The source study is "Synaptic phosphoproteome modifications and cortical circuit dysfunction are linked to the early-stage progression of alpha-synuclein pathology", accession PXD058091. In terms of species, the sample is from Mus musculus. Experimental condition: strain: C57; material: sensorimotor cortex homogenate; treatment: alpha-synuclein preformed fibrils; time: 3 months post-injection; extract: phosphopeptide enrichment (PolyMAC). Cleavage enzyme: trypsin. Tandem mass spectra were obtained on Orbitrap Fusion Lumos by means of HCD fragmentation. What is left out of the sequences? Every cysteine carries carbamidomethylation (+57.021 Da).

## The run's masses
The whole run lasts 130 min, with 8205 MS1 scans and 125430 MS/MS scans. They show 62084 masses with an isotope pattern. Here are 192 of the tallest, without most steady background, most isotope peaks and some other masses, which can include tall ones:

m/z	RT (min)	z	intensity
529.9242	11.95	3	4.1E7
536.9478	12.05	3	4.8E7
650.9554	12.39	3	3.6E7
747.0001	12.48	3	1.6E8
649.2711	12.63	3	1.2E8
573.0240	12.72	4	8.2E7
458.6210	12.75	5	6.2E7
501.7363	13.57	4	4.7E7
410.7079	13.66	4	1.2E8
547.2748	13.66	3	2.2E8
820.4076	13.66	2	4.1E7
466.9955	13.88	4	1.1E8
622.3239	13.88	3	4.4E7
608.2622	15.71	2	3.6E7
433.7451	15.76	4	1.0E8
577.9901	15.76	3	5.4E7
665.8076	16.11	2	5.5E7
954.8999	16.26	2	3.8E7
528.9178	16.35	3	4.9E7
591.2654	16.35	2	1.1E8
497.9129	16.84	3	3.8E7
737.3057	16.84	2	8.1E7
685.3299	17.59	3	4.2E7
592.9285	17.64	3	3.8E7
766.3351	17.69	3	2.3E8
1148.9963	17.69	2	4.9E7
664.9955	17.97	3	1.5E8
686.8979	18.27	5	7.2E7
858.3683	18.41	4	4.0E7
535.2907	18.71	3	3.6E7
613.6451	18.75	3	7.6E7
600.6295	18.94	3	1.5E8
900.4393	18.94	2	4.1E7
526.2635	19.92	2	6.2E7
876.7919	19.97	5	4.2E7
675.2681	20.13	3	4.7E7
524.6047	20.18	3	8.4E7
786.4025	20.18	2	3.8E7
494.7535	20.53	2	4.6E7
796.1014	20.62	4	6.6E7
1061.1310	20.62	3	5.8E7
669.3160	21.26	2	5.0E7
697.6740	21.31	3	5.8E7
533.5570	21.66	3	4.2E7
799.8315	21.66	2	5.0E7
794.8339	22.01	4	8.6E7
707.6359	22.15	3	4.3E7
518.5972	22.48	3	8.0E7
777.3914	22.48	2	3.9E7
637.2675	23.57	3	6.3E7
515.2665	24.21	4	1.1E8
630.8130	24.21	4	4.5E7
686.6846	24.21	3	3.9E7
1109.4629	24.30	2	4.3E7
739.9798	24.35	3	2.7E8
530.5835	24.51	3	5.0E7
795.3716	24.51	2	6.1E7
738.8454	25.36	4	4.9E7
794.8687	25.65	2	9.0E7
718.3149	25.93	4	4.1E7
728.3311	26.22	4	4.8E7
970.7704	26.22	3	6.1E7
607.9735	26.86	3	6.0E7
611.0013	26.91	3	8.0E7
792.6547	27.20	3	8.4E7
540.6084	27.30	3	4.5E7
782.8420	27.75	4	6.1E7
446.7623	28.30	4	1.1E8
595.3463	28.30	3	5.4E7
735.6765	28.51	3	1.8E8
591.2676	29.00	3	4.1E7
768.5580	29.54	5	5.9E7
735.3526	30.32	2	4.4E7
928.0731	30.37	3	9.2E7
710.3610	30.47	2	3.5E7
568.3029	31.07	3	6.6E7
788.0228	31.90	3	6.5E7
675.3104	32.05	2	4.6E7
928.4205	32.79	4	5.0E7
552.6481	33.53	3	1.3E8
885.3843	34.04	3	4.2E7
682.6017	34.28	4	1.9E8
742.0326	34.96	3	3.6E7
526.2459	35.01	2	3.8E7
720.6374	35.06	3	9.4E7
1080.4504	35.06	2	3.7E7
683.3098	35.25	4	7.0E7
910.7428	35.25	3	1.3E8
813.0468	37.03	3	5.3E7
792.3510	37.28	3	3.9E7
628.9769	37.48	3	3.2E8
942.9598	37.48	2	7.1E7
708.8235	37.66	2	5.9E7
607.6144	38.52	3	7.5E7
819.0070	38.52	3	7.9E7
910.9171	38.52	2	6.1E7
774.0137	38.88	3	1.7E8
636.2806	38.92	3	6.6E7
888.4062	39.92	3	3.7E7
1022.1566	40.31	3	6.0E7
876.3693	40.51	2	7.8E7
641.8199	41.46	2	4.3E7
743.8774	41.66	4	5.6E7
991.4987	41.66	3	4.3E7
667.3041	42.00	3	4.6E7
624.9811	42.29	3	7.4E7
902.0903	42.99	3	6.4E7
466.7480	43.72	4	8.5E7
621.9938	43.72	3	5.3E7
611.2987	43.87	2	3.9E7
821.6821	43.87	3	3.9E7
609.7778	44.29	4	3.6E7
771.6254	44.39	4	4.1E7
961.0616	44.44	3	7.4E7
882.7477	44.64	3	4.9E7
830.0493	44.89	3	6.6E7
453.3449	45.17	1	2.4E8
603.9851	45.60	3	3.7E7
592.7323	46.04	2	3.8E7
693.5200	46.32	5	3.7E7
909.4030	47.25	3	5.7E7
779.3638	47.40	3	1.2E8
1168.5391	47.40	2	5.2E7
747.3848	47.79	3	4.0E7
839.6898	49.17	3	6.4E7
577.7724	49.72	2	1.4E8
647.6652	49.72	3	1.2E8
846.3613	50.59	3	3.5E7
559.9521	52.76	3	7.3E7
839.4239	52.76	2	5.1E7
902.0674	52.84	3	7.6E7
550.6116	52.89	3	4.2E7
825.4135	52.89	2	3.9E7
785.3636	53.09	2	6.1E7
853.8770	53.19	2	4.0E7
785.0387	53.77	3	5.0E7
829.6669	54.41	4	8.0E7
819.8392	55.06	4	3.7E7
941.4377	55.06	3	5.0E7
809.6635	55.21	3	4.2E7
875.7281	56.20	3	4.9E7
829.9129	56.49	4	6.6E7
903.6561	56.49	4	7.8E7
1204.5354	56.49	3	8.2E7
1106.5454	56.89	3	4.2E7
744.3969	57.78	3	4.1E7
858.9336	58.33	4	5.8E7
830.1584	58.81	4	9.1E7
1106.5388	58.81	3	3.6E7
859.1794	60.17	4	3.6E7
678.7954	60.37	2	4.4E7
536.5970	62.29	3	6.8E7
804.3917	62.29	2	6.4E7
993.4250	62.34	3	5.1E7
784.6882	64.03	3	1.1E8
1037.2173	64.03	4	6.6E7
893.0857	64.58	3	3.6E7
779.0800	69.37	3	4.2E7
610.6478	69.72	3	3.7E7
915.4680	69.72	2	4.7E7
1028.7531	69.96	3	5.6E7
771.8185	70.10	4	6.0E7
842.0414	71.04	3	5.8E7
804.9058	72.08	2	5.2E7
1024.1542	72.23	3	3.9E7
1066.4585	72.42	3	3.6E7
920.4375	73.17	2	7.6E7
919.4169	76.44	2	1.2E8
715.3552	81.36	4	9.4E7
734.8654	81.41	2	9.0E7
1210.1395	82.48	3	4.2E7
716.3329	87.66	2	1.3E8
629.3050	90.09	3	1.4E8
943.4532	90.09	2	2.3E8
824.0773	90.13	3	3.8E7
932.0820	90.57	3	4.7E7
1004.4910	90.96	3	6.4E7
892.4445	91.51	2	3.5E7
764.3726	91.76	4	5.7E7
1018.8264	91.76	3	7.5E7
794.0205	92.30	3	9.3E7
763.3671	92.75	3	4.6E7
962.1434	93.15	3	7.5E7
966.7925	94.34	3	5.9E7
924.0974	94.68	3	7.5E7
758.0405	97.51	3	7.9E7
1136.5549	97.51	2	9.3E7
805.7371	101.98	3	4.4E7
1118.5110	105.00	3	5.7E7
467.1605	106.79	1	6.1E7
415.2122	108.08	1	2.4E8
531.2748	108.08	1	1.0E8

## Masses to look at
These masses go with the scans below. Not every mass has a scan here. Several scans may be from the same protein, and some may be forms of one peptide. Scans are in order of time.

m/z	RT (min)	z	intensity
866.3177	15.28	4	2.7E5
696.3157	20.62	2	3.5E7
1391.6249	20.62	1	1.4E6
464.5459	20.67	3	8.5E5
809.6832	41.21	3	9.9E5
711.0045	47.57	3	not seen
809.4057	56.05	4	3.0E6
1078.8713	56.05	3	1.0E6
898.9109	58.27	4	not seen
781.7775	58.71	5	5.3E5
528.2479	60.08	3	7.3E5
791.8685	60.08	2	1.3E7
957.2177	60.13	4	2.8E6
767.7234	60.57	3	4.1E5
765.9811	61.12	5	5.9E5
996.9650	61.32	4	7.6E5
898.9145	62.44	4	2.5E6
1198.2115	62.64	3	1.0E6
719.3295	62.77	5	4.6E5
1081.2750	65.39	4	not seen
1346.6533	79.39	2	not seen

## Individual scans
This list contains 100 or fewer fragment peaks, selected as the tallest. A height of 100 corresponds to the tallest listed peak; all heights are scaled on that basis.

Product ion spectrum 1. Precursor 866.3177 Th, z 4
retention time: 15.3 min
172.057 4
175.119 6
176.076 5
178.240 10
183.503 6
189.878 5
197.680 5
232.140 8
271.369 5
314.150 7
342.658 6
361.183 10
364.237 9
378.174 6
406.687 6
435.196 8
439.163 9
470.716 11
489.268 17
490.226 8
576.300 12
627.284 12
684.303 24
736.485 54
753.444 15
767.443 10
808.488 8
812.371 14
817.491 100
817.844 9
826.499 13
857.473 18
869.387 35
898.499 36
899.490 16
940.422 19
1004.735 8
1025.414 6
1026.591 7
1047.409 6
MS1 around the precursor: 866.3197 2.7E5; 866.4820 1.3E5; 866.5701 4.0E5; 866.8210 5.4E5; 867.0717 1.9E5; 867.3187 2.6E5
Proposed peptides: {"LIHGEDS[Phospho]DSEGDDDGRGSSGCS[Phospho]EAGGAGHEEGR": "15%", "LIHGEDS[Phospho]DSEGDDDGRGSS[Phospho]GCSEAGGAGHEEGR": "15%", "LIHGEDS[Phospho]DSEGDDDGRGS[Phospho]SGCSEAGGAGHEEGR": "15%", "LIHGEDS[Phospho]DS[Phospho]EGDDDGRGSSGCSEAGGAGHEEGR": "10%", "another sequence or form": "45%"}
The doubt is over which residue is modified.
Fragment matches (best match):
175.119  y1
232.140  y2
314.150  y5(2+)
342.658  y6(2+)
361.183  y3
364.237  b3
378.174  y7(2+)
406.687  y8(2+)
435.196  y9(2+)
470.716  y10(2+)
490.226  y4
627.284  y5
684.303  y6
812.371  y8
869.387  y9
940.422  y10

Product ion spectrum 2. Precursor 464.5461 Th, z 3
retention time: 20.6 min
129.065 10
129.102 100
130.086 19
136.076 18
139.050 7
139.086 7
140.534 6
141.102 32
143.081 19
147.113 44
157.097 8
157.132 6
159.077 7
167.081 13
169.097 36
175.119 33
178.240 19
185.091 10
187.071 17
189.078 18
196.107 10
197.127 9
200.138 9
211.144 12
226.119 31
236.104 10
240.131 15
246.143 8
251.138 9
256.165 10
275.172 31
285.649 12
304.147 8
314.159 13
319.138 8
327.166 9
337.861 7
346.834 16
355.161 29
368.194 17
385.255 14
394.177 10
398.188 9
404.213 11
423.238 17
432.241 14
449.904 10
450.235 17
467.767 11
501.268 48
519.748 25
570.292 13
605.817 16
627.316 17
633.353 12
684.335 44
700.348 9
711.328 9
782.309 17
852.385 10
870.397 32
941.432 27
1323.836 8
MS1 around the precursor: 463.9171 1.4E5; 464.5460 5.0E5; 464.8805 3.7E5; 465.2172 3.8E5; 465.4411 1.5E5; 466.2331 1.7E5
Proposed peptides: {"AALPAGEGGS[Phospho]PEGAK": "99%"}
Fragment matches:
129.102  y1-H2O
130.086  y1-NH3
143.081  b2
147.113  y1
200.138  y2-H2O
226.119  int. PAG
251.138  y5(2+)
256.165  b3
275.172  y3
285.649  y6-H3PO4(2+)
314.159  y7-H3PO4(2+)
355.161  int. PAGE
404.213  y4
501.268  y5
519.748  y12-H3PO4(2+)
570.292  y6-H3PO4
627.316  y7-H3PO4
684.335  y8-H3PO4
782.309  y8
870.397  y10-H3PO4
941.432  y11-H3PO4

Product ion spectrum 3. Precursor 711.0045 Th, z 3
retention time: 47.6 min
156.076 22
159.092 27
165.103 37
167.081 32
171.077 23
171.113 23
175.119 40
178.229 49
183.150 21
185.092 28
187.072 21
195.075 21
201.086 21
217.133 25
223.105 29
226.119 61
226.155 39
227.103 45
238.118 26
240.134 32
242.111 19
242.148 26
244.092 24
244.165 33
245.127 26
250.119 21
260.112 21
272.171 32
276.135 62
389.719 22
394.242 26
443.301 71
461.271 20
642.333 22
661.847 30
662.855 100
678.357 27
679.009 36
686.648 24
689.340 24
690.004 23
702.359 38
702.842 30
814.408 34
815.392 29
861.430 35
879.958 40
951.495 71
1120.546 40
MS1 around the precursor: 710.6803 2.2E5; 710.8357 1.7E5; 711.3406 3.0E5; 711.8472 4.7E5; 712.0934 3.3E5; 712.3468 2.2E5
Proposed peptides: {"EAPAGGSGDGLSSPSPLEYSPR": "45%", "another sequence or form": "55%"}
Fragment matches:
175.119  y1
201.086  b2
272.171  y2
861.430  y7

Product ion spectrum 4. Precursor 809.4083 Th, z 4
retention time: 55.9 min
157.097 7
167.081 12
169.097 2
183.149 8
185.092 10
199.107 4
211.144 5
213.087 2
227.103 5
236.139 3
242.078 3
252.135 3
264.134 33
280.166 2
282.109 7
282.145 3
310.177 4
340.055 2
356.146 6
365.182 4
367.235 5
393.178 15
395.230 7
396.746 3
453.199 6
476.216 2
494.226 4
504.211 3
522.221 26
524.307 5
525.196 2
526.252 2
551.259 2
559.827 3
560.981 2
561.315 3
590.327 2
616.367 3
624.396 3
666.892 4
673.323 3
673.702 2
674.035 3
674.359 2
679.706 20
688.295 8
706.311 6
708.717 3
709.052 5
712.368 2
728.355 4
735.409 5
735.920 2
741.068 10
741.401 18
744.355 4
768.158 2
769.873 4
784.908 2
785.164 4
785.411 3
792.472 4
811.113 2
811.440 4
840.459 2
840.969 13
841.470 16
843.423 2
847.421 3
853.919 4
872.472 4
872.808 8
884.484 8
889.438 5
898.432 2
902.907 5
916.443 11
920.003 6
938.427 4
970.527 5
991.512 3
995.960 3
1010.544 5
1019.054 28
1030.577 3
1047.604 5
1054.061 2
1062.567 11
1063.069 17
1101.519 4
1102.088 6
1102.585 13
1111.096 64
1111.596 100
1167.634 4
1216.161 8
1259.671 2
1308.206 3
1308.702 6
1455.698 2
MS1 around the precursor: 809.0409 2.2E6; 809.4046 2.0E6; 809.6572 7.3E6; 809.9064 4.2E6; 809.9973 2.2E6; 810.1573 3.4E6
Proposed peptides: {"S[Phospho]PPEEPSPLPSPTASPNHTLAPASPAPVRPR": "90%", "SPPEEPS[Phospho]PLPSPTASPNHTLAPASPAPVRPR": "5%"}
The doubt is over which residue is modified.
Fragment matches (best match):
157.097  int. PS-CO
167.081  b2-H3PO4
169.097  int. AP
183.149  int. PL-CO
185.092  int. PS
199.107  int. PT
211.144  int. PL
227.103  int. PE
264.134  b3-H3PO4
282.145  int. PSP
356.146  int. PEE
393.178  b4-H3PO4
395.230  int. PSPL
396.746  y7(2+)
453.199  int. PPEE
522.221  b5-H3PO4
524.307  y10(2+)
559.827  y11(2+)
560.981  y16(3+)
561.315  y16(3+) 13C
616.367  y12(2+)
624.396  y5
666.892  y13(2+)
679.706  y20(3+)
706.311  b7-H3PO4
708.717  y21(3+)
709.052  y21(3+) 13C
741.068  y22(3+)
741.401  y22(3+) 13C
784.908  parent-H3PO4(4+)
785.164  parent-H3PO4(4+) 13C
785.411  parent-H3PO4(4+) 13C2
811.113  y24(3+)
811.440  y24(3+) 13C
840.969  y16(2+)
841.470  y16(2+) 13C
872.472  y26(3+)
872.808  y26(3+) 13C
884.484  y17(2+)
916.443  b9-H3PO4
920.003  y18(2+)
970.527  y19(2+)
1010.544  y20-NH3(2+)
1019.054  y20(2+)
1030.577  y10-NH3
1047.604  y10
1054.061  y21-NH3(2+)
1062.567  y21(2+)
1063.069  y21(2+) 13C
1102.088  y22-H2O(2+)
1102.585  y22-NH3(2+)
1111.096  y22(2+)
1111.596  y22(2+) 13C
1167.634  y23(2+)
1216.161  y24(2+)
1259.671  y25(2+)
1308.206  y26(2+)
1308.702  y26(2+) 13C

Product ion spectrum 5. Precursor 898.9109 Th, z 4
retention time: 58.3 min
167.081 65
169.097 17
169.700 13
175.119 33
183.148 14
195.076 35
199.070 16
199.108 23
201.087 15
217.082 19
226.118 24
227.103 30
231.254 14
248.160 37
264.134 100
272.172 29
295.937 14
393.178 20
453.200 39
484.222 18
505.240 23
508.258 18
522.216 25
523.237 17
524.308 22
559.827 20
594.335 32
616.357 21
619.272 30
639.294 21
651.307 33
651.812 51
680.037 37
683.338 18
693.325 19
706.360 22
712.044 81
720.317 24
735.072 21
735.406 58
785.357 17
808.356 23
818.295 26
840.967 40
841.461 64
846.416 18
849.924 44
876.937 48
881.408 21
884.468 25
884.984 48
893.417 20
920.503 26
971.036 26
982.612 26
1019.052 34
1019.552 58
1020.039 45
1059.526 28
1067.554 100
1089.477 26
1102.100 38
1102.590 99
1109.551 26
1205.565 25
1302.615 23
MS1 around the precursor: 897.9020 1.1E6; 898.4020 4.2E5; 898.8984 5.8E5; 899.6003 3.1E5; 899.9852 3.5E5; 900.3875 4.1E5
Compared with scan 4, the neutral mass is about 358.01 Da heavier. The peaks in common include that scan's y10(2+), y11(2+), y12(2+), y16(2+), y17(2+) and y20(2+).
Proposed peptides: {"TPS[Phospho]PPEEPS[Phospho]PLPS[Phospho]PTASPNHTLAPASPAPVRPR": "75%", "another sequence or form": "25%"}
Fragment matches:
175.119  y1
199.108  b2
272.172  y2
524.308  y10(2+)
559.827  y11(2+)
616.357  y12(2+)
720.317  b7-H3PO4
735.406  y14(2+)
818.295  b7
840.967  y16(2+)
884.468  y17(2+)
893.417  y25(3+)
1019.052  y20(2+)
1019.552  y20(2+) 13C
1102.100  y22-H3PO4(2+)

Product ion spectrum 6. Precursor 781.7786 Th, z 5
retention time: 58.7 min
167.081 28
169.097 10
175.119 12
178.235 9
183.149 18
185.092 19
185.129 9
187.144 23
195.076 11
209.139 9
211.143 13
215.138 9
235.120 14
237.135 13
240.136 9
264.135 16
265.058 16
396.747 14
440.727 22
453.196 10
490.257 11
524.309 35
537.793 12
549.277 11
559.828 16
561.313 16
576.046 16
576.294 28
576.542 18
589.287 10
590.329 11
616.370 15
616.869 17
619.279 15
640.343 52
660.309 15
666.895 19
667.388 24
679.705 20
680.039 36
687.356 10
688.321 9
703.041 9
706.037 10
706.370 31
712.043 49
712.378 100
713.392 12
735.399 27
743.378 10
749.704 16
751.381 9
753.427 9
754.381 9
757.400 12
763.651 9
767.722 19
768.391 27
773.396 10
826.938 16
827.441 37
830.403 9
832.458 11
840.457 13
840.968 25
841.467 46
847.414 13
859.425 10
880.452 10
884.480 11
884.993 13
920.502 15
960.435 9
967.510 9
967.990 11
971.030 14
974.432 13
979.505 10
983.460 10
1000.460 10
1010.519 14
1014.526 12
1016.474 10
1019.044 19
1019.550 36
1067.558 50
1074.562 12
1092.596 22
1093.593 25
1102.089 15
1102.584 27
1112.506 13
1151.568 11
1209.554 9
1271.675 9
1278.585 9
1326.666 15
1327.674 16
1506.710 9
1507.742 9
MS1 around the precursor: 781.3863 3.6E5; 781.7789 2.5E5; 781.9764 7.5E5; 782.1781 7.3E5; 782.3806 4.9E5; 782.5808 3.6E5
Against scan 4, the neutral mass is about 670.25 Da heavier. The peaks in common include that scan's y10(2+), y11(2+), y12(2+), y13(2+), y16(2+), y17(2+), y20(2+) and y20(3+).
Proposed peptides: {"IAKT[Phospho]PS[Phospho]PPEEPSPLPS[Phospho]PTASPNHTLAPASPAPVRPR": "70%", "IAKT[Phospho]PS[Phospho]PPEEPSPLPSPTAS[Phospho]PNHTLAPASPAPVRPR": "5%", "another sequence or form": "25%"}
The doubt is over which residue is modified.
Fragment matches (best match):
175.119  y1
185.129  b2
396.747  y7(2+)
524.309  y10(2+)
559.828  y11(2+)
616.370  y12(2+)
616.869  y12(2+) 13C
660.309  b6-H3PO4
666.895  y13(2+)
679.705  y20(3+)
680.039  y20(3+) 13C
767.722  y22(3+)
832.458  y16-NH3(2+)
840.968  y16(2+)
841.467  y16(2+) 13C
884.480  y17(2+)
983.460  b9-H3PO4
1019.044  y20(2+)
1019.550  y20(2+) 13C
1102.089  y22-H3PO4(2+)
1102.584  y22-H3PO4(2+) 13C
1112.506  b10-H3PO4
1209.554  b11-H3PO4
1506.710  b14-H3PO4

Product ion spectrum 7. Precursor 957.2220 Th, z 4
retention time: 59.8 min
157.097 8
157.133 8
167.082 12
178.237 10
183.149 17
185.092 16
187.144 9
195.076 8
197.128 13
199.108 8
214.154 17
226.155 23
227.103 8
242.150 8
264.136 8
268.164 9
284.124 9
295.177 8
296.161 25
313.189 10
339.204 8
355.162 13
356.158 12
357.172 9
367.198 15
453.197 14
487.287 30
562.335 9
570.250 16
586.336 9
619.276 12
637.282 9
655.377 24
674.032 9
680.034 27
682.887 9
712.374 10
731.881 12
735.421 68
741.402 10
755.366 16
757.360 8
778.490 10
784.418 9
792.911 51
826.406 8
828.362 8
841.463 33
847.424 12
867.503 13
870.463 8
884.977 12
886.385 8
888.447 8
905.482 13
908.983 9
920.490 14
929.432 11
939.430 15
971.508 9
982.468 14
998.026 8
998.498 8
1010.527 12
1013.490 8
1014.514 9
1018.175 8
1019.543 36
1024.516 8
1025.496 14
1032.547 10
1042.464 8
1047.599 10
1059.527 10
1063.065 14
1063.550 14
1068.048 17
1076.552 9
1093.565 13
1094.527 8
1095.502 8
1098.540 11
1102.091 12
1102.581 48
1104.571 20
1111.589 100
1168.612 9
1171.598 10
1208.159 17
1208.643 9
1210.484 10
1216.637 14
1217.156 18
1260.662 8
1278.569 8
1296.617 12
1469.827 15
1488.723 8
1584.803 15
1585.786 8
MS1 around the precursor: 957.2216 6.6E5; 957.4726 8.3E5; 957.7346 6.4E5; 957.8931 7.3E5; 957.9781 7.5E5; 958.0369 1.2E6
Proposed peptides: {"IAKT[Phospho]PSPPEEPSPLPSPT[Phospho]ASPN[Deamidated]HTLAPASPAPVRPR": "85%", "another sequence or form": "15%"}
Fragment matches:
157.133  a2
268.164  int. APV
339.204  b7-H3PO4(2+)
453.197  int. PPEE
637.282  int. PSPPEE
735.421  y14(2+)
757.360  b7-H2O
784.418  y15-NH3(2+)
841.463  y16(2+)
884.977  y17(2+)
920.490  y18(2+)
1010.527  y20-H3PO4(2+)
1032.547  b10-H3PO4
1047.599  y10
1059.527  y20(2+)
1094.527  y21-NH3(2+)
1102.581  y22-H3PO4(2+)
1216.637  b12-H3PO4
1469.827  y14

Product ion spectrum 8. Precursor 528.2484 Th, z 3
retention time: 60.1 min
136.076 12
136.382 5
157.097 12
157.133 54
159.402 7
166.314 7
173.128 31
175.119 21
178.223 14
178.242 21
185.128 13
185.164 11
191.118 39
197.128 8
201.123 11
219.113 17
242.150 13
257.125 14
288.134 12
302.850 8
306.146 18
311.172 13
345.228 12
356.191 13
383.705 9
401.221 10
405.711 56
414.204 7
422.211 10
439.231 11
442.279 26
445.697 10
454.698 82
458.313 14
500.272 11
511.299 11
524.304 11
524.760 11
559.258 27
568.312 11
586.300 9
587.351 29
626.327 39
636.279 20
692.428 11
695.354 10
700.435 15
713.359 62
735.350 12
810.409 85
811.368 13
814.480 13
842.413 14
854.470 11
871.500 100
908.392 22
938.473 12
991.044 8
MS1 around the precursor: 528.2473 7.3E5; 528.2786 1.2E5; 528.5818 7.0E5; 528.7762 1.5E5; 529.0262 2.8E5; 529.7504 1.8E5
Proposed peptides: {"AFSIQGAPSDS[Phospho]GPLR": "98%"}
Fragment matches:
173.128  int. SI-CO
175.119  y1
191.118  a2
201.123  int. SI
219.113  b2
242.150  int. IQ
257.125  int. QGA
288.134  b3-H2O
306.146  b3
401.221  b4-H2O
405.711  y8-H3PO4(2+)
442.279  y4
445.697  y8-H2O(2+)
454.698  y8(2+)
511.299  y5-H3PO4
586.300  b6-H2O
626.327  y6-H3PO4
713.359  y7-H3PO4
810.409  y8-H3PO4
842.413  b9-NH3
908.392  y8
938.473  y10-H3PO4

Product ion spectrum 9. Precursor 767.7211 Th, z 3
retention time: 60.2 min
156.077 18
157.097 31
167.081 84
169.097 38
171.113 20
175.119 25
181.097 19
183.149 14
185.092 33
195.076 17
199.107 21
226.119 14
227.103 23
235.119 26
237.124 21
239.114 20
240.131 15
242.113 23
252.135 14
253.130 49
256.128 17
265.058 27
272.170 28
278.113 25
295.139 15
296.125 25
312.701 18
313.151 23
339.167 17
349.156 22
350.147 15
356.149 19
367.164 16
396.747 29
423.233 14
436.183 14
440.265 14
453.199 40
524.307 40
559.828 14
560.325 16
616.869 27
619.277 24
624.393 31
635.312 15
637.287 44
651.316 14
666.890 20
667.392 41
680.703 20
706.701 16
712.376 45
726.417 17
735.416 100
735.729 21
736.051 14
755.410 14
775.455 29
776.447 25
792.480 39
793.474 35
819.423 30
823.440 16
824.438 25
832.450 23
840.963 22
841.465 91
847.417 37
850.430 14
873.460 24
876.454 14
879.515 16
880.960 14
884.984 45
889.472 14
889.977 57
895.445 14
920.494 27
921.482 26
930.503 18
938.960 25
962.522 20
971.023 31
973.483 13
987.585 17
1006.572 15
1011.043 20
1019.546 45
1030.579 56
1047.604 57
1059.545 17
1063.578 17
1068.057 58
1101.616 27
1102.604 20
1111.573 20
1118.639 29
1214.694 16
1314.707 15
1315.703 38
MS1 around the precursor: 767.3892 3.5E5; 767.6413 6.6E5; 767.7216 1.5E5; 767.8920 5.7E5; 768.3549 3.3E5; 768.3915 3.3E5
Proposed peptides: {"PS[Phospho]PTASPNHTLAPASPAPVRPR": "45%", "PSPTAS[Phospho]PNHTLAPASPAPVRPR": "40%", "PSPT[Phospho]ASPNHTLAPASPAPVRPR": "10%"}
The doubt is over which residue is modified.
Fragment matches (best match):
167.081  b2-H3PO4
175.119  y1
256.128  int. ASP
265.058  b2
272.170  y2
312.701  y5(2+)
396.747  y7(2+)
423.233  int. HTLA
440.265  y8(2+)
524.307  y10(2+)
559.828  y11(2+)
560.325  y11(2+) 13C
624.393  y5
666.890  y13(2+)
726.417  y14-H2O(2+)
735.416  y14(2+)
775.455  y7-NH3
792.480  y7
832.450  y16-NH3(2+)
840.963  y16(2+)
879.515  y8
1030.579  y10-NH3
1047.604  y10
1101.616  y11-NH3
1118.639  y11
1214.694  y12-NH3

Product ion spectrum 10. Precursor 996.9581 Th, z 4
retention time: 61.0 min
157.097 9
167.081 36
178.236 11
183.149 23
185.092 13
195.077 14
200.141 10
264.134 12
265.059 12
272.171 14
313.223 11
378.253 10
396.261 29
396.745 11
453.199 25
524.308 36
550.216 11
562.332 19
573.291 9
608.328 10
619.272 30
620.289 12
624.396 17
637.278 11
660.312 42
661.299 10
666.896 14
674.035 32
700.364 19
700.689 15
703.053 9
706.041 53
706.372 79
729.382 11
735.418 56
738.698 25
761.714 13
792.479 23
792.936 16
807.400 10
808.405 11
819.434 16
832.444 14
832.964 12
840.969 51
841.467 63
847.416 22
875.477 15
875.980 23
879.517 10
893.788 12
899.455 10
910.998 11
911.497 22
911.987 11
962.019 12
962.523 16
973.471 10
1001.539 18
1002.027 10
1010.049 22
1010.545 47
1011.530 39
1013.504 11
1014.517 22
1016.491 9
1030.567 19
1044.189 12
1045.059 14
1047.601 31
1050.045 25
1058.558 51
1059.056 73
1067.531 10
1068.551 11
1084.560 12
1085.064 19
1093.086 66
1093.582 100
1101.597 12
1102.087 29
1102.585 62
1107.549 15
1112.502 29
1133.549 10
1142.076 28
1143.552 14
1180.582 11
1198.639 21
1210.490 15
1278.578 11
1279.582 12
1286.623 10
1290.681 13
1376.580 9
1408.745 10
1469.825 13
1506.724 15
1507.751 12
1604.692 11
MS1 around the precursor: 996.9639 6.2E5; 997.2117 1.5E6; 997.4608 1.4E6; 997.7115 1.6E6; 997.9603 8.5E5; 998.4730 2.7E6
Compared with scan 7, this peptide measures about 158.94 Da heavier. The peaks in common include scan 7's y10, y14 and y14(2+).
Proposed peptides: {"IAKT[Phospho]PS[Phospho]PPEEPSPLPS[Phospho]PTAS[Phospho]PNHTLAPASPAPVRPR": "80%", "IAKT[Phospho]PS[Phospho]PPEEPS[Phospho]PLPSPTAS[Phospho]PNHTLAPASPAPVRPR": "15%"}
The doubt is over which residue is modified.
Fragment matches (best match):
272.171  y2
313.223  b3
396.261  b4-H3PO4
396.745  y7(2+)
453.199  int. PPEE
524.308  y10(2+)
573.291  b5-H2O
624.396  y5
637.278  int. PPEEPS
660.312  b6-H3PO4
666.896  y13(2+)
706.372  y20(3+)
735.418  y14(2+)
792.479  y7
832.444  y16-NH3(2+)
840.969  y16(2+)
841.467  y16(2+) 13C
875.477  y17-H3PO4(2+)
875.980  y17-H3PO4(2+) 13C
879.517  y8
910.998  y18-H3PO4(2+)
911.497  y18-H3PO4(2+) 13C
1010.049  y20-H3PO4(2+)
1010.545  y20-H3PO4(2+) 13C
1030.567  y10-NH3
1047.601  y10
1050.045  y20-H2O(2+)
1059.056  y20(2+)
1101.597  y11-NH3
1112.502  b10-H3PO4
1133.549  y21-H2O(2+)
1142.076  y22-H3PO4(2+)
1198.639  y23-H3PO4(2+)
1210.490  b10
1290.681  y25-H3PO4(2+)
1376.580  b12-H2O
1469.825  y14
1506.724  b14-H3PO4
1604.692  b14

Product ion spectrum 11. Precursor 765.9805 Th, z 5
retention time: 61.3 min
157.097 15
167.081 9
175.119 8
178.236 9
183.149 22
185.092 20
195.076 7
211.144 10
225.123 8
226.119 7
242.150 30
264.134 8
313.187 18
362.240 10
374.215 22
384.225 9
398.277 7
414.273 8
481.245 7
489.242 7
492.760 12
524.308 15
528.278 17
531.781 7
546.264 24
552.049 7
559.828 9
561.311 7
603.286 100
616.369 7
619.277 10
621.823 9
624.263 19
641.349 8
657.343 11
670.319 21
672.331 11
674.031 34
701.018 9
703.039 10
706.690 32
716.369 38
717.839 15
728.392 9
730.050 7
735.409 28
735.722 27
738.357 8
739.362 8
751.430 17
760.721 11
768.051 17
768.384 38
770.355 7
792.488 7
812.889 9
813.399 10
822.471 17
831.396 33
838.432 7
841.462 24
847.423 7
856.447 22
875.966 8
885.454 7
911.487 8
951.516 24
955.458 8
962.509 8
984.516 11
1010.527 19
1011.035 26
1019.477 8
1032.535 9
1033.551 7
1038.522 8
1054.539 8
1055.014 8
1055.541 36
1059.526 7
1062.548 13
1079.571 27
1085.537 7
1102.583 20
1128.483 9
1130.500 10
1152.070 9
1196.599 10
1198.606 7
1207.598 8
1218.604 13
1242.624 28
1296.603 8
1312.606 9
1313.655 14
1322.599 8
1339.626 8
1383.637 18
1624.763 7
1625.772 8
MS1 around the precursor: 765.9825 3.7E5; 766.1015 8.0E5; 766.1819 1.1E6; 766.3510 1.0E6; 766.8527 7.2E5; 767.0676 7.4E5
Against scan 4, the neutral mass is about 591.26 Da heavier. Recurring here: scan 4's y10(2+), y11(2+) and y12(2+).
Proposed peptides: {"IAKTPSPPEEPS[Phospho]PLPSPT[Phospho]ASPN[Deamidated]HTLAPASPAPVRPR": "75%", "IAKTPS[Phospho]PPEEPSPLPSPTAS[Phospho]PNHTLAPASPAPVRPR at M+1": "5%", "another sequence or form": "20%"}
Fragment matches (best match):
175.119  y1
414.273  b4
524.308  y10(2+)
559.828  y11(2+)
561.311  y16(3+)
616.369  y12(2+)
657.343  b13-H3PO4(2+)
706.690  y20(3+)
768.051  y22(3+)
768.384  y22(3+) 13C
792.488  y7
841.462  y16(2+)
875.966  y17-H2O(2+)
911.487  y18-H2O(2+)
1032.535  b10-H2O
1059.526  y20(2+)
1102.583  y22-H3PO4(2+)
1296.603  b12-H2O

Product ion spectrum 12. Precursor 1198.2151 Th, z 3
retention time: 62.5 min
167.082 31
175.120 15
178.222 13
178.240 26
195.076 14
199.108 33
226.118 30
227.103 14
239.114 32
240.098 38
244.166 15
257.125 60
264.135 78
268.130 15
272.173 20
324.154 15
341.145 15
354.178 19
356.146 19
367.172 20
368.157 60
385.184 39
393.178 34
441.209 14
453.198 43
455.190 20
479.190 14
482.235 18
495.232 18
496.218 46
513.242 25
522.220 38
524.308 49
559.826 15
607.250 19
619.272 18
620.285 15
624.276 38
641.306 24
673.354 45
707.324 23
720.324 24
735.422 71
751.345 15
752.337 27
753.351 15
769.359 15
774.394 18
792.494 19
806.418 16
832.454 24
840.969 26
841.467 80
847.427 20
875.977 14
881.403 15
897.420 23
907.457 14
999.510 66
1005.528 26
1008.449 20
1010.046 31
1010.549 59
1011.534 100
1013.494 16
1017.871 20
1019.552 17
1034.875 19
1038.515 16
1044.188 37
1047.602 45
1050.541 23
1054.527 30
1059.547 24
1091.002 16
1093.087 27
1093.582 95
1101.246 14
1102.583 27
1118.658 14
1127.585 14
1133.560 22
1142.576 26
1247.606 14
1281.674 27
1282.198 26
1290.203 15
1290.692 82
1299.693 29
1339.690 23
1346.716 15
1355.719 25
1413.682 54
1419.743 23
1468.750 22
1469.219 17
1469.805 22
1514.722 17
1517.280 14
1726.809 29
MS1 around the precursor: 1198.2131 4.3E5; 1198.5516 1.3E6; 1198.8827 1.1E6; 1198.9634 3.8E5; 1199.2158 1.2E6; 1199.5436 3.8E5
Proposed peptides: {"TPS[Phospho]PPEEPSPLPS[Phospho]PTAS[Phospho]PNHTLAPASPAPVRPR": "50%", "TPS[Phospho]PPEEPSPLPS[Phospho]PT[Phospho]ASPNHTLAPASPAPVRPR": "15%", "TPS[Phospho]PPEEPS[Phospho]PLPSPTAS[Phospho]PNHTLAPASPAPVRPR": "10%", "another sequence or form": "25%"}
The doubt is over which residue is modified.
Fragment matches (best match):
175.120  y1
199.108  b2
268.130  b3-H3PO4
272.173  y2
524.308  y10(2+)
559.826  y11(2+)
720.324  b7-H3PO4
735.422  y14(2+)
792.494  y7
832.454  y16-NH3(2+)
840.969  y16(2+)
1010.046  y20-H3PO4(2+)
1010.549  y20-H3PO4(2+) 13C
1047.602  y10
1118.658  y11
1247.606  y23(2+)

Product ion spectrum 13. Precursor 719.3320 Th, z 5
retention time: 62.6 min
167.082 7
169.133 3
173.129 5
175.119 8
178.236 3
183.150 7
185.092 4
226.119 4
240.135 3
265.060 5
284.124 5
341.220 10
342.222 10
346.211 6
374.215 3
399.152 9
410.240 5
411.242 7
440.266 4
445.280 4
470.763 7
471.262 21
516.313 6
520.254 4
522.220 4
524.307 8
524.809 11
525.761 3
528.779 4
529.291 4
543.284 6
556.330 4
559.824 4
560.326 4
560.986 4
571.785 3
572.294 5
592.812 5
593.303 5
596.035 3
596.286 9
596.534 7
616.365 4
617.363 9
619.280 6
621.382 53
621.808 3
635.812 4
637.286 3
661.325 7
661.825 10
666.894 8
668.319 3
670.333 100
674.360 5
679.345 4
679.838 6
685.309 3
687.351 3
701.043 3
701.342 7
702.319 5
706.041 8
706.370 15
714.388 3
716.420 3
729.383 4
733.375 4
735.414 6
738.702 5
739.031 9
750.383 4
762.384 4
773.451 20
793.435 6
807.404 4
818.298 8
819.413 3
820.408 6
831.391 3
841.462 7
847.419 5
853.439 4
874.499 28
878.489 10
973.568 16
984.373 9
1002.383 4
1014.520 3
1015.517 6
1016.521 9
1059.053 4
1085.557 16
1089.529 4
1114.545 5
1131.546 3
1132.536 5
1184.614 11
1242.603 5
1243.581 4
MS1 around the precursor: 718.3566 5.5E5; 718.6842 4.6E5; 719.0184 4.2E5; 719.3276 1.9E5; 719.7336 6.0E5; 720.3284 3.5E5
Proposed peptides: {"TPS[Phospho]PPEEPSPLPS[Phospho]PTAS[Phospho]PNHTLAPASPAPVRPR": "45%", "T[Phospho]PSPPEEPSPLPS[Phospho]PTAS[Phospho]PNHTLAPASPAPVRPR": "20%", "TPS[Phospho]PPEEPSPLPS[Phospho]PT[Phospho]ASPNHTLAPASPAPVRPR": "5%", "another sequence or form": "30%"}
The doubt is over which residue is modified.
Fragment matches (best match):
175.119  y1
411.242  y12(3+)
440.266  y8(2+)
524.307  y10(2+)
559.824  y11(2+)
560.326  y11(2+) 13C
560.986  y16(3+)
616.365  y12(2+)
666.894  y13(2+)
706.370  y20(3+)
735.414  y14(2+)
818.298  b7
984.373  b9-H2O
1002.383  b9
1059.053  y20(2+)
1114.545  b11-H3PO4

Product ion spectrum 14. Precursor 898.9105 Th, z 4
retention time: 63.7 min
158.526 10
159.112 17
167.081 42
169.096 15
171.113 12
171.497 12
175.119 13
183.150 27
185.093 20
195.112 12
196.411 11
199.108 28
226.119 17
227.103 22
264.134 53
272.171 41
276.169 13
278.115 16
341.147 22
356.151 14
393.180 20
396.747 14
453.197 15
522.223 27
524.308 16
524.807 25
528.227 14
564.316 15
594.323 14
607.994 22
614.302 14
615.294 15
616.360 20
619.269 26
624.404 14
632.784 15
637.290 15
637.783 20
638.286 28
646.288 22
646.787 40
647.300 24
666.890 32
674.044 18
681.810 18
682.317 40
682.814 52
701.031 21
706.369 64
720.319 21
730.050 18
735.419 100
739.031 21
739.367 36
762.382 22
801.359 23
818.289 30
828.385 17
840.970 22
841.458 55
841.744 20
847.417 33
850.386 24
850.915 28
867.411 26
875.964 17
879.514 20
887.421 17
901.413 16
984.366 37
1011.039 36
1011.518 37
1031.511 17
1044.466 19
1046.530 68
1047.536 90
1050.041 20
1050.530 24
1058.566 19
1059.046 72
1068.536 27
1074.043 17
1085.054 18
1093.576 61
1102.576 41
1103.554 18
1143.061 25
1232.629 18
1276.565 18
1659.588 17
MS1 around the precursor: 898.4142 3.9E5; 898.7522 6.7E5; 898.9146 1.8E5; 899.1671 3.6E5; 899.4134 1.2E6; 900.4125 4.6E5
Proposed peptides: {"TPS[Phospho]PPEEPS[Phospho]PLPSPTAS[Phospho]PNHTLAPASPAPVRPR": "45%", "TPS[Phospho]PPEEPSPLPS[Phospho]PTAS[Phospho]PNHTLAPASPAPVRPR": "25%", "TPS[Phospho]PPEEPS[Phospho]PLPS[Phospho]PTASPNHTLAPASPAPVRPR": "5%", "another sequence or form": "25%"}
The doubt is over which residue is modified.
Fragment matches (best match):
171.113  a2
175.119  y1
199.108  b2
272.171  y2
396.747  y7(2+)
453.197  int. PPEE
524.308  y10(2+)
616.360  y12(2+)
624.404  y5
666.890  y13(2+)
706.369  y20(3+)
720.319  b7-H3PO4
735.419  y14(2+)
818.289  b7
840.970  y16(2+)
879.514  y8
984.366  b9-H3PO4
1050.041  y20-H2O(2+)
1050.530  y20-NH3(2+)
1059.046  y20(2+)

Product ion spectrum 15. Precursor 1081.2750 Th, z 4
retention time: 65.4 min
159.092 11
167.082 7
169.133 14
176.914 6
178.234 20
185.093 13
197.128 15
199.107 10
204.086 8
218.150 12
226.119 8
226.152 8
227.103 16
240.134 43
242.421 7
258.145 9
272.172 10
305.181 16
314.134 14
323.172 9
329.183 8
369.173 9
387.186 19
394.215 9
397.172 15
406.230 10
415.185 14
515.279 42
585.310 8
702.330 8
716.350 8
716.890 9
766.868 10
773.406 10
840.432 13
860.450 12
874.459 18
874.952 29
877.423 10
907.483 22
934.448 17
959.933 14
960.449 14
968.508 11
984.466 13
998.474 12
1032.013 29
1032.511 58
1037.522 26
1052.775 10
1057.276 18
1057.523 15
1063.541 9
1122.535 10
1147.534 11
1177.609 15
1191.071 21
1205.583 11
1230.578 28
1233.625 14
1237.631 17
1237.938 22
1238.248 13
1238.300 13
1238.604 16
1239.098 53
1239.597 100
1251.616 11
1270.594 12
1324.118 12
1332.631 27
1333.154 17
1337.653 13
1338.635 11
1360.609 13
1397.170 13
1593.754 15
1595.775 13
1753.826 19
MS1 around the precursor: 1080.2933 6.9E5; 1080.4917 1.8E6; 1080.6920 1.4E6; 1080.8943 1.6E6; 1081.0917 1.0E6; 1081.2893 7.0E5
Proposed peptides: {"KEEKPEVQS[Phospho]PVKAEWPSETPVLCQQCGGRPGVTFTSAK": "90%"}
Fragment matches:
159.092  W immonium
185.093  b3-H2O(2+)
218.150  y2
240.134  b2-H2O
258.145  b2
305.181  y3
314.134  int. PSE
329.183  int. KAE
369.173  b3-H2O
387.186  b3
406.230  y4
415.185  int. PSET
515.279  b4
716.890  b13-H3PO4(2+)
840.432  b7
874.459  b15-H3PO4(2+)
877.423  y16(2+)
907.483  y9
968.508  b8
1032.013  y19(2+)
1032.511  y19(2+) 13C
1037.522  b9-H3PO4
1177.609  y12
1230.578  y23-NH3(2+)
1233.625  b11-H3PO4
1239.098  y23(2+)
1239.597  y23(2+) 13C
1337.653  y13
1593.754  y15
1753.826  y16

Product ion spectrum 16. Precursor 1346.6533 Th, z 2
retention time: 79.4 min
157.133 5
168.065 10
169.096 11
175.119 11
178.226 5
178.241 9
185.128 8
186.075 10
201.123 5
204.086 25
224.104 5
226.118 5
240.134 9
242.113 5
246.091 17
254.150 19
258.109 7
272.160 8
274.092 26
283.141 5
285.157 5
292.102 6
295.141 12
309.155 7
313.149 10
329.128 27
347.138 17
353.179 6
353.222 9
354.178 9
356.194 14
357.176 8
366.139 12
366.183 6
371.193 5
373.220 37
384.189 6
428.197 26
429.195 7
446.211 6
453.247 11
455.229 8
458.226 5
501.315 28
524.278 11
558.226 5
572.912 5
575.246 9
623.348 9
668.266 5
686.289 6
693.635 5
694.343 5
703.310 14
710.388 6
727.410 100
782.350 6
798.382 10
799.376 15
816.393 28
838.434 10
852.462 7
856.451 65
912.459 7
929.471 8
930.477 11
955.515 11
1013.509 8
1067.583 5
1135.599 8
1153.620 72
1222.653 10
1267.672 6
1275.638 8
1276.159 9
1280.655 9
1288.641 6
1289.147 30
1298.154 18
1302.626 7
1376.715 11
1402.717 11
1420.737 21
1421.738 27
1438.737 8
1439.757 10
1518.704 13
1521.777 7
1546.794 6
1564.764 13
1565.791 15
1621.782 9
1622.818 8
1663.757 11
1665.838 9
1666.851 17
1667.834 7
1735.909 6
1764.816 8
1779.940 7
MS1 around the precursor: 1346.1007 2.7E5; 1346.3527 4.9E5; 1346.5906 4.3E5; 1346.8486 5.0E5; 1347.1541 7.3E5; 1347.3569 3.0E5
Proposed peptides: {"NMTVEQLLTGSPTS[Phospho]PTVEPEKPTR": "95%"}
Fragment matches:
175.119  y1
201.123  int. TV
224.104  int. GSP-H2O
242.113  int. GSP
246.091  b2
254.150  int. LTG-H2O
258.109  int. EQ
272.160  int. LTG
329.128  b3-H2O
347.138  b3
353.179  int. EQL-H2O
356.194  y3-NH3
357.176  int. VEQ
371.193  int. EQL
373.220  y3
428.197  b4-H2O
446.211  b4
458.226  int. TVEQ
501.315  y4
558.226  b5-NH3
575.246  b5
686.289  b6-NH3
703.310  b6
710.388  y6-NH3
727.410  y6
798.382  b7-H2O
816.393  b7
838.434  y7-H2O
856.451  y7
912.459  b8-NH3
929.471  b8
955.515  y8
1135.599  y10-H2O
1153.620  y10
1222.653  y11-H3PO4
1420.737  y13-H3PO4
1421.738  y13-H3PO4 13C
1518.704  y13
1665.838  y16-H3PO4
1666.851  y16-H3PO4 13C

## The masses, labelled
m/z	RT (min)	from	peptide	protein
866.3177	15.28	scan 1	LIHGEDS[Phospho]DSEGDDDGRGSSGCS[Phospho]EAGGAGHEEGR (only a guess)	Ube2o, if the peptide is right
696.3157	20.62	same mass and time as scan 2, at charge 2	AALPAGEGGS[Phospho]PEGAK	Amph
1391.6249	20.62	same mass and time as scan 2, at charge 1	AALPAGEGGS[Phospho]PEGAK	Amph
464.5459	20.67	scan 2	AALPAGEGGS[Phospho]PEGAK	Amph
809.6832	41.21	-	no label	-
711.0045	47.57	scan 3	EAPAGGSGDGLSSPSPLEYSPR (only a guess)	Crocc, if the peptide is right
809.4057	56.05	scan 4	S[Phospho]PPEEPSPLPSPTASPNHTLAPASPAPVRPR (site uncertain)	Amph
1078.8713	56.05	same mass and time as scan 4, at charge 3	S[Phospho]PPEEPSPLPSPTASPNHTLAPASPAPVRPR (site uncertain)	Amph
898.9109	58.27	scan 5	TPS[Phospho]PPEEPS[Phospho]PLPS[Phospho]PTASPNHTLAPASPAPVRPR (uncertain)	Amph, if the peptide is right
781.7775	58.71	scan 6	IAKT[Phospho]PS[Phospho]PPEEPSPLPS[Phospho]PTASPNHTLAPASPAPVRPR (uncertain)	Amph, if the peptide is right
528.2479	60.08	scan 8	AFSIQGAPSDS[Phospho]GPLR	Amph
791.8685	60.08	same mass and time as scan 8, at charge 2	AFSIQGAPSDS[Phospho]GPLR	Amph
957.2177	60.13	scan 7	IAKT[Phospho]PSPPEEPSPLPSPT[Phospho]ASPN[Deamidated]HTLAPASPAPVRPR	Amph
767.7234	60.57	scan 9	PS[Phospho]PTASPNHTLAPASPAPVRPR (site uncertain)	Amph
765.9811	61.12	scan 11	IAKTPSPPEEPS[Phospho]PLPSPT[Phospho]ASPN[Deamidated]HTLAPASPAPVRPR (uncertain)	Amph, if the peptide is right
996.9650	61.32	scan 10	IAKT[Phospho]PS[Phospho]PPEEPSPLPS[Phospho]PTAS[Phospho]PNHTLAPASPAPVRPR (site uncertain)	Amph
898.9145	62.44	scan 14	TPS[Phospho]PPEEPS[Phospho]PLPSPTAS[Phospho]PNHTLAPASPAPVRPR (only a guess)	Amph, if the peptide is right
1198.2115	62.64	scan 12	TPS[Phospho]PPEEPSPLPS[Phospho]PTAS[Phospho]PNHTLAPASPAPVRPR (only a guess)	Amph, if the peptide is right
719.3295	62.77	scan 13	TPS[Phospho]PPEEPSPLPS[Phospho]PTAS[Phospho]PNHTLAPASPAPVRPR (only a guess)	Amph, if the peptide is right
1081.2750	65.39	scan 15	KEEKPEVQS[Phospho]PVKAEWPSETPVLCQQCGGRPGVTFTSAK	Ube2o
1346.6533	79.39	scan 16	NMTVEQLLTGSPTS[Phospho]PTVEPEKPTR	Ube2o

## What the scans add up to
- Scans 2, 4, 7, 8, 9 and 10: 5 peptides of Amphiphysin (Amph, Q7TQF7). These scans cover residues 242-292 and 491-505 of its 686 residues. Scans 5, 6, 11, 12, 13 and 14 may belong here too.
- Scans 15 and 16: 2 peptides of (E3-independent) E2 ubiquitin-conjugating enzyme UBE2O (Ube2o, Q6ZPJ3). These scans cover residues 823-846 and 885-922 of its 1288 residues. Scan 1 may belong here too.